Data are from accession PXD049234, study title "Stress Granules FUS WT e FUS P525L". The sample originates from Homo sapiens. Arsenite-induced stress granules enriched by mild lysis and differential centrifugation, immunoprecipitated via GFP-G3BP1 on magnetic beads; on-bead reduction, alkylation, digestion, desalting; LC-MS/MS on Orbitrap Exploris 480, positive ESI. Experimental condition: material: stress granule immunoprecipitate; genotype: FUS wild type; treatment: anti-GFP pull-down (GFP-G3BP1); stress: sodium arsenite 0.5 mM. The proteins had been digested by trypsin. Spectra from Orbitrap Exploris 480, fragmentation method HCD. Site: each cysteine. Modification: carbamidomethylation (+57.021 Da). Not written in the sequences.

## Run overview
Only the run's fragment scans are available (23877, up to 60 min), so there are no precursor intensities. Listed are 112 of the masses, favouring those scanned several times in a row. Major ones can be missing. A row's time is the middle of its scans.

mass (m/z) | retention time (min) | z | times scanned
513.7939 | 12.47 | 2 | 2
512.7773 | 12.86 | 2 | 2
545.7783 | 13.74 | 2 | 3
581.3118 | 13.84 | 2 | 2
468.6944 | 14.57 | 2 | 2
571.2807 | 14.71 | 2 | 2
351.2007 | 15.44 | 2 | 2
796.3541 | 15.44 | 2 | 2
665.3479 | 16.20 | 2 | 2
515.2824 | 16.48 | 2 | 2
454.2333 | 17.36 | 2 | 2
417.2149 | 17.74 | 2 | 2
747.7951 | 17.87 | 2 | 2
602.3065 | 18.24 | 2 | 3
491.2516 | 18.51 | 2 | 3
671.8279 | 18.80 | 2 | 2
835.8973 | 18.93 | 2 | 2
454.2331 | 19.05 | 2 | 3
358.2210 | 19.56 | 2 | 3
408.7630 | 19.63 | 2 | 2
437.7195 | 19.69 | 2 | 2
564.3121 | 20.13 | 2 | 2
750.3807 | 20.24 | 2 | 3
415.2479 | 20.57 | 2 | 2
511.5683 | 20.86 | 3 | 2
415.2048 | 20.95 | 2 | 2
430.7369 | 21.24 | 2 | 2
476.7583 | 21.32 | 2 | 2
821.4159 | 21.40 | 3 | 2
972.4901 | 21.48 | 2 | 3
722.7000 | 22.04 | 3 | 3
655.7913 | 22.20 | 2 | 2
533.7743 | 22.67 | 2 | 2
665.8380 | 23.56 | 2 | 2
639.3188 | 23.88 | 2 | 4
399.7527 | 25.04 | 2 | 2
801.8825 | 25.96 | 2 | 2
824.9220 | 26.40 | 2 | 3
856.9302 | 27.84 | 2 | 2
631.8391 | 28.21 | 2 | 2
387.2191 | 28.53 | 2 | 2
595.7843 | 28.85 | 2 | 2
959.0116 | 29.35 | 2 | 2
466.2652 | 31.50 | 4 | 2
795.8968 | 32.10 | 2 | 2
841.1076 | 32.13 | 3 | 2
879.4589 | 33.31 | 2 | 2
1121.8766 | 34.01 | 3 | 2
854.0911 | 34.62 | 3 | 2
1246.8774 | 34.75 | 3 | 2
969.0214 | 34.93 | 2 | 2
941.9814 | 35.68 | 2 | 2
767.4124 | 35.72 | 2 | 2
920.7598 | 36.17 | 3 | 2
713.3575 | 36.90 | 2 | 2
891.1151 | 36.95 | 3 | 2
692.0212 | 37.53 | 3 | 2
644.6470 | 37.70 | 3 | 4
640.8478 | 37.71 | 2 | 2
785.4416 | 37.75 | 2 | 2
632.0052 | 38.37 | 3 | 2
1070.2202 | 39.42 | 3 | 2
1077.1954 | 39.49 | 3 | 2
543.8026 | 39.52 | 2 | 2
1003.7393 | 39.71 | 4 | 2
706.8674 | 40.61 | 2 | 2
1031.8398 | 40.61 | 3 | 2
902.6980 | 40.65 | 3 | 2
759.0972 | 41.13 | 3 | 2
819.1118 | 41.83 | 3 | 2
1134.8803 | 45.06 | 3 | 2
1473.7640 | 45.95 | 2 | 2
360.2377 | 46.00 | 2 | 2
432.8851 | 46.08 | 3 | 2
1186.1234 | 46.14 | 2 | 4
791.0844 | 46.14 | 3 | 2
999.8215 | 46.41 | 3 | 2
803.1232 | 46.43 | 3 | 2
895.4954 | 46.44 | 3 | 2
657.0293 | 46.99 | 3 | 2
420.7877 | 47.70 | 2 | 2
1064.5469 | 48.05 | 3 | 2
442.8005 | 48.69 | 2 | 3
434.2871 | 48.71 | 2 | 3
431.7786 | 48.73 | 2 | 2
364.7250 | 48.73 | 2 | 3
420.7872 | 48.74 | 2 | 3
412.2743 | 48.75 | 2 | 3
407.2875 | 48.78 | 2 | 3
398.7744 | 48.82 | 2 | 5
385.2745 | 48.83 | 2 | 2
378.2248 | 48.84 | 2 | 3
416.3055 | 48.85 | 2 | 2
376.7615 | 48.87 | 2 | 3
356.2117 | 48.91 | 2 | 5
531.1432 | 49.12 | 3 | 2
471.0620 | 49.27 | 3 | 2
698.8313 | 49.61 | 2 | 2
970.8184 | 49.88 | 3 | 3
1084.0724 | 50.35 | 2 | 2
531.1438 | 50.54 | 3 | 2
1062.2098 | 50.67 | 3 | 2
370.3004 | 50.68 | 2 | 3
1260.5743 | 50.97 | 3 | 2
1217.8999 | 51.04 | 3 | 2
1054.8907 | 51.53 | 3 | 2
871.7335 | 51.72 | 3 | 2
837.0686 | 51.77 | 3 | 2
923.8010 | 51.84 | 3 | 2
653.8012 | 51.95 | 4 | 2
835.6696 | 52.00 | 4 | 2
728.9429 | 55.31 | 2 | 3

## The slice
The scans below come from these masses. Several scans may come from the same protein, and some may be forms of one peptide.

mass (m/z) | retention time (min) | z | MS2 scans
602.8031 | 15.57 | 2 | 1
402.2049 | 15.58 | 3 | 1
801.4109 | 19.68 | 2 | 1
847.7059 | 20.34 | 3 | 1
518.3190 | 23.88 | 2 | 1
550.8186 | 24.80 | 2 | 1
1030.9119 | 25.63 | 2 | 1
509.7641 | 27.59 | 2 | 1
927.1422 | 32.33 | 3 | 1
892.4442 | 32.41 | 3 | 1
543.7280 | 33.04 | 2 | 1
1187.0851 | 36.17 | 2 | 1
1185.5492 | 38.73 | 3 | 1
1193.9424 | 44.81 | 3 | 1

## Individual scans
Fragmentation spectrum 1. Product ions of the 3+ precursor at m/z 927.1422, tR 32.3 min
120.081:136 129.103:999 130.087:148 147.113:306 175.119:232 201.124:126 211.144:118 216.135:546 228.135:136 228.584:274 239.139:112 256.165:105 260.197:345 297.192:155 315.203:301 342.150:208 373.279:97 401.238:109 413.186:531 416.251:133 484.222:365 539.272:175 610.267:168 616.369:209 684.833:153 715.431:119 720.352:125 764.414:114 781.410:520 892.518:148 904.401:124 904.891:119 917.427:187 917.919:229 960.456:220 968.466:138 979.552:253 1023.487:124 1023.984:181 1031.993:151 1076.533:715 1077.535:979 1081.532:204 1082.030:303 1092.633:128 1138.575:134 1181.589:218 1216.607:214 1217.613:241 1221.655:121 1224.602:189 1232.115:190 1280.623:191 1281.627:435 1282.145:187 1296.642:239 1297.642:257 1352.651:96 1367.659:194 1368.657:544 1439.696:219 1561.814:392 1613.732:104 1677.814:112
Likeliest peptide: no confident match

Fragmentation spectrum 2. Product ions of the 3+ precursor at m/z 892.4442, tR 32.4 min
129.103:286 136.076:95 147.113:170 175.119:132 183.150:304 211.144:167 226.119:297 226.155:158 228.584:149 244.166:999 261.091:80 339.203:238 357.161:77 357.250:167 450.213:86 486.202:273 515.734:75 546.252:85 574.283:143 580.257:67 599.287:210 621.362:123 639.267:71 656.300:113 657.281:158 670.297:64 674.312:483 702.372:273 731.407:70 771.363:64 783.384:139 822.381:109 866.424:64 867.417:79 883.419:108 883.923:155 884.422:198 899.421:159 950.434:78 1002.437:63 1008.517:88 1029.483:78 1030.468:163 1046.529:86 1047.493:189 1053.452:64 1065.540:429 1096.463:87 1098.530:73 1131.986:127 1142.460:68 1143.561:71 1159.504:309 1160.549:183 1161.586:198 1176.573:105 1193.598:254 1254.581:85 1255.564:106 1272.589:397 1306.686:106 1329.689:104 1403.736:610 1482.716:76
Likeliest peptide: SSKDQQPQMELPLQGCNITYIPK, secure, 99%
Annotated peaks:
y1: 147.113
y2: 244.166
y3: 357.250
y5: 621.362
y8: 1008.517
y9: 1065.540
y10: 1193.598
y11: 1306.686
y12: 1403.736
y12^2: 702.372
b5: 546.252
b6: 674.312
b7: 771.363
b8: 899.421
b8^2: 450.213
b9: 1030.468
b9^2: 515.734
b10: 1159.504
b10^2: 580.257
b11: 1272.589
b13: 1482.716
y1-H2O: 129.103
y2-H2O: 226.155
y10-NH3: 1176.573
b6-H2O: 656.300
b6-NH3: 657.281
b11-H2O: 1254.581
b11-NH3: 1255.564
internal LP-CO: 183.150
internal LP: 211.144
internal QP: 226.119
internal ME: 261.091
internal PLQ: 339.203
internal PQM: 357.161
internal PQME: 486.202
internal PQMEL: 599.287
internal PLQGCN: 670.297
imm Y: 136.076

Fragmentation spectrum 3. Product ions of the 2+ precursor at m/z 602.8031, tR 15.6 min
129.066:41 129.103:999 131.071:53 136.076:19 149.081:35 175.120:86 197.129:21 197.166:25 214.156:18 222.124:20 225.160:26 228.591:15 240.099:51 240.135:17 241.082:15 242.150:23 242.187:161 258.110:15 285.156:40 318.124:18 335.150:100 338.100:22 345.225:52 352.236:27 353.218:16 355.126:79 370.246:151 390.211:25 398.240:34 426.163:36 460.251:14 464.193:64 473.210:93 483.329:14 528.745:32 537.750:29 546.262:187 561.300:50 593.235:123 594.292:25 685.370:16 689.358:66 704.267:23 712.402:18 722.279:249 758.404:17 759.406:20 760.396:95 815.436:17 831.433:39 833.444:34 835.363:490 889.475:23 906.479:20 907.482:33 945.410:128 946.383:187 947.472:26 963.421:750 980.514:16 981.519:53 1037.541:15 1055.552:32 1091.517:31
Likeliest peptide: LKQLEEECR, secure, 99%
Annotated peaks:
y1: 175.120
y2: 335.150
y3: 464.193
y4: 593.235
y5: 722.279
y6: 835.363
y7: 963.421
y8: 1091.517
y8^2: 546.262
b2: 242.187
b3: 370.246
b4: 483.329
y2-NH3: 318.124
y5-H2O: 704.267
y7-H2O: 945.410
y7-H2O^2: 473.210
y8-NH3^2: 537.750
b2-NH3: 225.160
b3-H2O: 352.236
b3-NH3: 353.218
precursor-NH3^2: 594.292
internal QL-CO: 214.156
internal QL: 242.150

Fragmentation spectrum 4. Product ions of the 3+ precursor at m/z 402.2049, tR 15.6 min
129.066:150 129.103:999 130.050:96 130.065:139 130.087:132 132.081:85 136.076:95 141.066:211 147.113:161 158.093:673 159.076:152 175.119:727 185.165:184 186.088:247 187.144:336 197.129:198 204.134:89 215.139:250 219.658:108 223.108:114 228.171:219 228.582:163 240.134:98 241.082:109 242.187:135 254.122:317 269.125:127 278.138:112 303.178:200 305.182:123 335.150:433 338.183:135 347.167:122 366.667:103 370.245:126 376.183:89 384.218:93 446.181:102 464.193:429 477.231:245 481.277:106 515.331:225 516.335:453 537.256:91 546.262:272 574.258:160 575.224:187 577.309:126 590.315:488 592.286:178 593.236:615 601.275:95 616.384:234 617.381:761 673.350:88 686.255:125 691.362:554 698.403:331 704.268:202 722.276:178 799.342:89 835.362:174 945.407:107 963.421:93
Same neutral mass as scan 3, in a different charge state and at about the same time. Shared peaks include scan 3's y1, y2, y3, y4, y5, y6, y7 and y8^2.
Likeliest peptide: LKQLEEECR, secure, 99%
Annotated peaks:
y1: 175.119
y2: 335.150
y3: 464.193
y4: 593.236
y5: 722.276
y6: 835.362
y7: 963.421
y8^2: 546.262
b2: 242.187
b3: 370.245
y1-NH3: 158.093
y3-H2O: 446.181
y4-H2O: 575.224
y5-H2O: 704.268
y7-H2O: 945.407
y8-H2O^2: 537.256

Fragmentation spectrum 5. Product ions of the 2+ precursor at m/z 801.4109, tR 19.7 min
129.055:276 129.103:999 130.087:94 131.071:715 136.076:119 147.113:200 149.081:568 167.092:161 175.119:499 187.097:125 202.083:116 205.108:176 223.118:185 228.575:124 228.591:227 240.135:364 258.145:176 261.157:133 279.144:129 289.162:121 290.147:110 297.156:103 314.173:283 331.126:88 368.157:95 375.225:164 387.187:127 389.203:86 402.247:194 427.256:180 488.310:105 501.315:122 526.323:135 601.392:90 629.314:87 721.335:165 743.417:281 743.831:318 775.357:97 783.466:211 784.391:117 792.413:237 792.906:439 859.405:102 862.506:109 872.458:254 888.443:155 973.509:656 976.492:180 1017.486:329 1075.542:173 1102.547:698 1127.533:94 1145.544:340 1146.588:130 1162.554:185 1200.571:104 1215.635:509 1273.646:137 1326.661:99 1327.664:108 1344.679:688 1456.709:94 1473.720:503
Likeliest peptide: KEELETENQVLNR, secure, 99%
Annotated peaks:
y1: 175.119
y2: 289.162
y3: 402.247
y4: 501.315
y6: 743.417
y7: 872.458
y8: 973.509
y9: 1102.547
y10: 1215.635
y11: 1344.679
y12: 1473.720
b2: 258.145
b3: 387.187
b5: 629.314
b7: 859.405
b10: 1200.571
y11-H2O: 1326.661
b2-H2O: 240.135
precursor-H2O^2: 792.413
y11-H2O isotope: 1327.664

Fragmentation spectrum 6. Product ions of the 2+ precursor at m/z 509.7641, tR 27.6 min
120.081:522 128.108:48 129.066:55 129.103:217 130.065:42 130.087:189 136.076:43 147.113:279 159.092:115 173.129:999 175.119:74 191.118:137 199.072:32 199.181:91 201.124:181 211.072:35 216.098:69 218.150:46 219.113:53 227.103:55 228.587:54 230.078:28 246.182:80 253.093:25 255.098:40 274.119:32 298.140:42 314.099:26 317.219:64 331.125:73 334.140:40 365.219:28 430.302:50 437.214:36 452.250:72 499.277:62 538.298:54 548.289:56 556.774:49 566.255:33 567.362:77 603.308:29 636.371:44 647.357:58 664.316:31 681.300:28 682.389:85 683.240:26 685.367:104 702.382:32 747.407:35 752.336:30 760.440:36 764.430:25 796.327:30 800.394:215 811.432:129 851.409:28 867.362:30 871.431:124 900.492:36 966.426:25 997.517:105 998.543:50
Likeliest peptide: no peptide assigned
Some peaks fit a peptide that may have been co-isolated: SLTNDWEDHLAVK (3+, m/z 509.92): y1 147.113, b2 201.124, y2 246.182, y3 317.219, y4 430.302, y5 567.362, y6 682.389, y7 811.432, y8 997.517

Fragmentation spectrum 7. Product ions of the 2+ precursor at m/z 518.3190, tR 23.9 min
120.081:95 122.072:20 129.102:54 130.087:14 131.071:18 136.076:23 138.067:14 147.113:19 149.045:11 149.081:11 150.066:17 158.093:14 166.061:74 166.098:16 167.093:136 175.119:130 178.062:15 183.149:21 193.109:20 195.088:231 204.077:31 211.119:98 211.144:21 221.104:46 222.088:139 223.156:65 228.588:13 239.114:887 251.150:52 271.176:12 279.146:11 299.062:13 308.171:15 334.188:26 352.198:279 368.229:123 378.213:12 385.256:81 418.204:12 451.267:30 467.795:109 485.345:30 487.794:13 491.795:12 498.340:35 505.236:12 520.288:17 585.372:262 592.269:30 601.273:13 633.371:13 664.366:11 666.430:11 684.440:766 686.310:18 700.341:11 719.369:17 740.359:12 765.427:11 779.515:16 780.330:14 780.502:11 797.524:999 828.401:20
Likeliest peptide: THIVSIPLR, secure, 99%
Annotated peaks:
y1: 175.119
y3: 385.256
y4: 498.340
y5: 585.372
y6: 684.440
y7: 797.524
y8^2: 467.795
b2: 239.114
b3: 352.198
b4: 451.267
y1-NH3: 158.093
y2-NH3: 271.176
y3-NH3: 368.229
y6-H2O: 666.430
y7-H2O: 779.515
y7-NH3: 780.502
b2-H2O: 221.104
b3-H2O: 334.188
b5-H2O: 520.288
b6-H2O: 633.371
a2: 211.119
internal IP-CO: 183.149
internal IP: 211.144
internal HI-CO: 223.156
internal HI: 251.150

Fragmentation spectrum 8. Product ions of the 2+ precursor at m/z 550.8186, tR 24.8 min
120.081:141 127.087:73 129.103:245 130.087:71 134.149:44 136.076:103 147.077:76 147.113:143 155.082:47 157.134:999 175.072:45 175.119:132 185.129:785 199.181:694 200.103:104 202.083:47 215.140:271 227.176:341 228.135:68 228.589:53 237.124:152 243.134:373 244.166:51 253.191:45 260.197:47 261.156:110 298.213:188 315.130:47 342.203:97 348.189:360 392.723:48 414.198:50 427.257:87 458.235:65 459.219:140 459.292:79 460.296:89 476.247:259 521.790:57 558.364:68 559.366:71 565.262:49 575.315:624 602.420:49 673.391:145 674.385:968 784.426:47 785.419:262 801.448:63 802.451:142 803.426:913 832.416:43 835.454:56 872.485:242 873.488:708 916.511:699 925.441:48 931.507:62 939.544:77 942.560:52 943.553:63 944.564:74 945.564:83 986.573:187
Likeliest peptide: ALLEVVQSGGK, secure, 99%
Annotated peaks:
y1: 147.113
y3: 261.156
y4: 348.189
y5: 476.247
y6: 575.315
y7: 674.385
y8: 803.426
y9: 916.511
b2: 185.129
b3: 298.213
b4: 427.257
y1-H2O: 129.103
y1-NH3: 130.087
y5-H2O: 458.235
y5-NH3: 459.219
y8-H2O: 785.419
a2: 157.134
internal SGG: 202.083
internal LE-CO: 215.140
internal VQ: 228.135
internal LE: 243.134
internal LEV: 342.203
Looks chimeric with: ILAQDVAQLK (2+, m/z 549.83): b2 227.176, y2 260.197, y4 459.292, y5 558.364, y6 673.391, y7 801.448, y8 872.485

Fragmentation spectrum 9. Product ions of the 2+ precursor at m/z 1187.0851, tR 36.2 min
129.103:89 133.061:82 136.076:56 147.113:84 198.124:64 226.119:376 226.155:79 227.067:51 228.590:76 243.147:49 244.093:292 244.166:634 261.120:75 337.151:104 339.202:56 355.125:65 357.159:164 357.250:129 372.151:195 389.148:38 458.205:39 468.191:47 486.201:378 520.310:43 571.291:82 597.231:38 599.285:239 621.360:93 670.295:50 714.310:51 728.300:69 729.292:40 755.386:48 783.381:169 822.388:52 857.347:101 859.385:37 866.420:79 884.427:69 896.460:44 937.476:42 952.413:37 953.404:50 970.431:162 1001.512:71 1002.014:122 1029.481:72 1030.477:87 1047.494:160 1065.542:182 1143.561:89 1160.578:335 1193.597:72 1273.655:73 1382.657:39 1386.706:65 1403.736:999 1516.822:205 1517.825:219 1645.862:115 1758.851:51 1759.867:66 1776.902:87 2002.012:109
Relative to scan 2, the neutral mass is about 302.16 Da lighter. Recurring here: that scan's y1, y2, y3, y5, y9, y10 and y12. Moved by the same mass: that scan's b5 to 244.093 (b2 here), b6 to 372.151 (b3 here), b9 to 728.300 (b6 here), b10 to 857.347 (b7 here), b11 to 970.431 (b8 here).
Likeliest peptide: DQQPQMELPLQGCNITYIPK, secure, 99%
Annotated peaks:
y1: 147.113
y2: 244.166
y3: 357.250
y4: 520.310
y5: 621.360
y9: 1065.542
y10: 1193.597
y12: 1403.736
y13: 1516.822
y14: 1645.862
y15: 1776.902
y17: 2002.012
y17^2: 1001.512
b2: 244.093
b3: 372.151
b6: 728.300
b7: 857.347
b8: 970.431
y1-H2O: 129.103
y2-H2O: 226.155
y12-NH3: 1386.706
y15-NH3: 1759.867
b2-NH3: 227.067
b3-NH3: 355.125
b8-H2O: 952.413
b8-NH3: 953.404
internal QP-CO: 198.124
internal QP: 226.119
internal PLQ: 339.202
internal PQM: 357.159
internal QME: 389.148
internal PQME: 486.201
internal PQMEL: 599.285
internal PLQGCN: 670.295
imm Y: 136.076
y17^2 isotope: 1002.014
y13 isotope: 1517.825

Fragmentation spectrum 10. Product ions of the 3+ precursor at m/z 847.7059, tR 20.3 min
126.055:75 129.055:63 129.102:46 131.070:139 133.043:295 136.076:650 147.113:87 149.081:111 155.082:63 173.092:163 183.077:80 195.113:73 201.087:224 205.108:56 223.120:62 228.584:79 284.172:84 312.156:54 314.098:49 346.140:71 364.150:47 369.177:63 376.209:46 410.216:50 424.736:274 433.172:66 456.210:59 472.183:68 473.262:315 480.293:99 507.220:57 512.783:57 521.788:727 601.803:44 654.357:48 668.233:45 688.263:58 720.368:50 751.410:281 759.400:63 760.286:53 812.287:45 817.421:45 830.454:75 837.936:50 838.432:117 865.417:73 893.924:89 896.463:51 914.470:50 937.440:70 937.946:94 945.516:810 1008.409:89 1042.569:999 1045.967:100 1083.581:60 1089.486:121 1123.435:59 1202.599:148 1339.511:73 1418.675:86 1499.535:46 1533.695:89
Likeliest peptide: EAYSGCSGPVDSECPPPPSSPVHK, secure, 99%
Annotated peaks:
y1: 147.113
y2: 284.172
y4: 480.293
y6: 654.357
y7: 751.410
y7^2: 376.209
y8^2: 424.736
y9: 945.516
y9^2: 473.262
y10: 1042.569
y10^2: 521.788
y11: 1202.599
y11^2: 601.803
y13: 1418.675
y14: 1533.695
y16^2: 865.417
y17^2: 893.924
y18^2: 937.440
y20^2: 1045.967
y21^2: 1089.486
b2: 201.087
b3: 364.150
b6: 668.233
b8: 812.287
b10: 1008.409
b11: 1123.435
b13: 1339.511
b14: 1499.535
y1-H2O: 129.102
y8-H2O: 830.454
y10-H2O^2: 512.783
b2-H2O: 183.077
b3-H2O: 346.140
b4-H2O: 433.172
a2: 173.092
internal GP: 155.082
internal PP: 195.113
internal PVD: 312.156
internal GPVD: 369.177
internal PVDSEC: 688.263
imm C(cam): 133.043
imm Y: 136.076
y18^2 isotope: 937.946

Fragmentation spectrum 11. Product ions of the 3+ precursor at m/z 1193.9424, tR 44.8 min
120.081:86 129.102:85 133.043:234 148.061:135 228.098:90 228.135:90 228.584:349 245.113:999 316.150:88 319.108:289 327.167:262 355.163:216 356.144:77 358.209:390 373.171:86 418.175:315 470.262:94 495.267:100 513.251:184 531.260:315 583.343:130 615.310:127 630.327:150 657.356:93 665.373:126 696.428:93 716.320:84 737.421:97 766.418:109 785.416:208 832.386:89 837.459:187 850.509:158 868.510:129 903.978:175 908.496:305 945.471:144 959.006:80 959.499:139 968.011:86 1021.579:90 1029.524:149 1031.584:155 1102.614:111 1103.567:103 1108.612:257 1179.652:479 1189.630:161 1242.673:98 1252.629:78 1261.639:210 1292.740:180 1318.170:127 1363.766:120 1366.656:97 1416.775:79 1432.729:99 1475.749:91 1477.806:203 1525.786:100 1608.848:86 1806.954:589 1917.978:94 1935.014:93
Likeliest peptide: SACVLVSDILGSATGDVQPTMNAIASLAATGLHPGGK, secure, 99%
Annotated peaks:
y4: 358.209
y5: 495.267
y7: 665.373
y8: 766.418
y9: 837.459
y10: 908.496
y11: 1021.579
y12: 1108.612
y13: 1179.652
y14: 1292.740
y15: 1363.766
y16: 1477.806
y17: 1608.848
y19: 1806.954
y19^2: 903.978
y20: 1935.014
y20^2: 968.011
y23^2: 1103.567
y27^2: 1261.639
y28^2: 1318.170
y31^2: 1475.749
b3: 319.108
b4: 418.175
b5: 531.260
b6: 630.327
b8: 832.386
b9: 945.471
y1-H2O: 129.102
y20-NH3: 1917.978
y20-H2O^2: 959.006
y20-NH3^2: 959.499
y27-H2O^2: 1252.629
b5-H2O: 513.251
internal VQ: 228.135
internal SDI: 316.150
internal QPT: 327.167
internal TGDV: 373.171
imm C(cam): 133.043

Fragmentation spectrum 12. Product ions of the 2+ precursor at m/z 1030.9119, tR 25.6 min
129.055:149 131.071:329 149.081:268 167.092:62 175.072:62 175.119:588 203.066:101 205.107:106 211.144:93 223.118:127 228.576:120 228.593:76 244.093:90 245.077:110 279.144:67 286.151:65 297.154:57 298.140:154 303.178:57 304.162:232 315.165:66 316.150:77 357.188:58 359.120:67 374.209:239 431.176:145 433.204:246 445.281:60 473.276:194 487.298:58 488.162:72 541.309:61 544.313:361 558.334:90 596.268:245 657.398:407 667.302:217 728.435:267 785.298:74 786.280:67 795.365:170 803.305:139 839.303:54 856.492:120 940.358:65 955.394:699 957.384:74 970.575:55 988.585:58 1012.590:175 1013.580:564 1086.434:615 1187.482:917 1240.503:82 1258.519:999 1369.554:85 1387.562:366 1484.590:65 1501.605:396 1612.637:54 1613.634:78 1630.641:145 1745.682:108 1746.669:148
Likeliest peptide: DSLDENEATMCQAYEER, secure, 99%
Annotated peaks:
y1: 175.119
y2: 304.162
y3: 433.204
y4: 596.268
y5: 667.302
y6: 795.365
y7: 955.394
y8: 1086.434
y9: 1187.482
y10: 1258.519
y11: 1387.562
y12: 1501.605
y13: 1630.641
y14: 1745.682
b2: 203.066
b3: 316.150
b4: 431.176
b7: 803.305
y2-H2O: 286.151
y10-H2O: 1240.503
y11-H2O: 1369.554
y12-NH3: 1484.590
y13-H2O: 1612.637
y13-NH3: 1613.634
b3-H2O: 298.140
b7-H2O: 785.298
b7-NH3: 786.280
b9-H2O: 957.384
a2: 175.072
internal EN: 244.093
internal DE: 245.077
internal DEN: 359.120
internal DENE: 488.162

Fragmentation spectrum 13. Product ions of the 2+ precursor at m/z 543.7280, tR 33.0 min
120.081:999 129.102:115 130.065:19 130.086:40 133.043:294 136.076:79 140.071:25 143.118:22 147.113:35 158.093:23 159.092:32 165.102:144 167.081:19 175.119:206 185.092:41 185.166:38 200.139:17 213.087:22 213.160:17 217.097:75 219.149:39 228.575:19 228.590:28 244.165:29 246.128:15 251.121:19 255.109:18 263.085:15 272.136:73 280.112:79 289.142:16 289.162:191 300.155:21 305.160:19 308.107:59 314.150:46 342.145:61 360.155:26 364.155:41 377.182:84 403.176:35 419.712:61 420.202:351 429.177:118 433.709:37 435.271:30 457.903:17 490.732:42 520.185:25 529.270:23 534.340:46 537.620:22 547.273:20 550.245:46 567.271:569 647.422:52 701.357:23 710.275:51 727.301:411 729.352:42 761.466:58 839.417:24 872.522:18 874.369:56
Likeliest peptide: (pyro)-QTFCFMNR, secure, 99%
Annotated peaks:
y1: 175.119
y2: 289.162
y3: 420.202
y4: 567.271
y5: 727.301
y5^2: 364.155
y6: 874.369
b2: 213.087
b3: 360.155
b4: 520.185
y1-NH3: 158.093
y2-NH3: 272.136
y3-NH3: 403.176
y4-NH3: 550.245
y5-NH3: 710.275
y6-NH3^2: 429.177
b3-H2O: 342.145
a2: 185.092
internal FC-CO: 280.112
internal FC: 308.107
imm F: 120.081
imm C(cam): 133.043

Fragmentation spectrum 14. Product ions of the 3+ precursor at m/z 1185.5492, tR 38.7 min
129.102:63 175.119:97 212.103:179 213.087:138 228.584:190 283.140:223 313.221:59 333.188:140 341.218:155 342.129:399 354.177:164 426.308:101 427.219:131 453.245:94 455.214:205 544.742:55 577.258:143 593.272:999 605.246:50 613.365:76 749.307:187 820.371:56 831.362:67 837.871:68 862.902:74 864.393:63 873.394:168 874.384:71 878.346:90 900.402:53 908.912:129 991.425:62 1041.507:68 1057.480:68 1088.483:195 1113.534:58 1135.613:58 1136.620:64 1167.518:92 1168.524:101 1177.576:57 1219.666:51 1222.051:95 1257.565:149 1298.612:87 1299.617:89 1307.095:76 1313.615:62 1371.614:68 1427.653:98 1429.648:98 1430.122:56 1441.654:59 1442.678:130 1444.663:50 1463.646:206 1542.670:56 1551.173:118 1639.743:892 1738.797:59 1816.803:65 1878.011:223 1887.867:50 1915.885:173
Likeliest peptide: LGLGIDEDEVAAEEPNAAVPDEIPPLEGDEDASR + a sodium ion in place of a proton (+21.982 Da) (site open), probable, 90%
Annotated peaks:
y1: 175.119
y3: 333.188
y5: 577.258
y7: 749.307
y8: 878.346
y9: 991.425
y10: 1088.483
y10^2: 544.742
y11^2: 593.272
y12: 1298.612
y13: 1427.653
y14: 1542.670
y15: 1639.743
y15^2: 820.371
y16: 1738.797
y23^2: 1222.051
y24^2: 1257.565
y25^2: 1307.095
y26^2: 1371.614
y29^2: 1551.173
b4: 341.218
b10: 1041.507
b14: 1463.646
b18: 1816.803
b19: 1915.885
y11-H2O: 1167.518
y11-NH3: 1168.524
a4: 313.221
internal PN: 212.103
internal PD: 213.087
internal PNA: 283.140
internal PDE: 342.129
internal PNAA: 354.177
internal PNAAV: 453.245
internal PDEI: 455.214
y12 isotope: 1299.617

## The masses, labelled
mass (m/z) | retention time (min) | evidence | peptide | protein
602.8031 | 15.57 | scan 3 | LKQLEEECR | AFAP1
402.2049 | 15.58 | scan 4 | LKQLEEECR | AFAP1
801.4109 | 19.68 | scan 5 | KEELETENQVLNR | CEP83
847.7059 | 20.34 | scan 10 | EAYSGCSGPVDSECPPPPSSPVHK | AFAP1
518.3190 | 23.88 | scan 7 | THIVSIPLR | AFAP1
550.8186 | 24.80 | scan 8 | ALLEVVQSGGK | PSMA8 (or a close relative)
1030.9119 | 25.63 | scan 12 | DSLDENEATMCQAYEER | LZTS2
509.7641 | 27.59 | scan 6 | unlabelled | -
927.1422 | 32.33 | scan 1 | unlabelled | -
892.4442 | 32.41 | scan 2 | SSKDQQPQMELPLQGCNITYIPK | AFAP1
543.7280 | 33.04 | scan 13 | (pyro)-QTFCFMNR | AFAP1
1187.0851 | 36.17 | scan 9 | DQQPQMELPLQGCNITYIPK | AFAP1
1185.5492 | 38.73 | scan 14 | LGLGIDEDEVAAEEPNAAVPDEIPPLEGDEDASR and a sodium ion in place of a proton (+21.982 Da), position not fixed by the fragments | HSP90AB1
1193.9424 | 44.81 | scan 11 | SACVLVSDILGSATGDVQPTMNAIASLAATGLHPGGK | PUM3

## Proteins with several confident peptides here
- Scans 2, 3, 4, 7, 9, 10 and 13: 6 peptides of Actin filament-associated protein 1 (AFAP1, Q8N556). These scans cover residues 186-208, 246-269, 385-393, 468-475 and 615-623 of its 730 residues.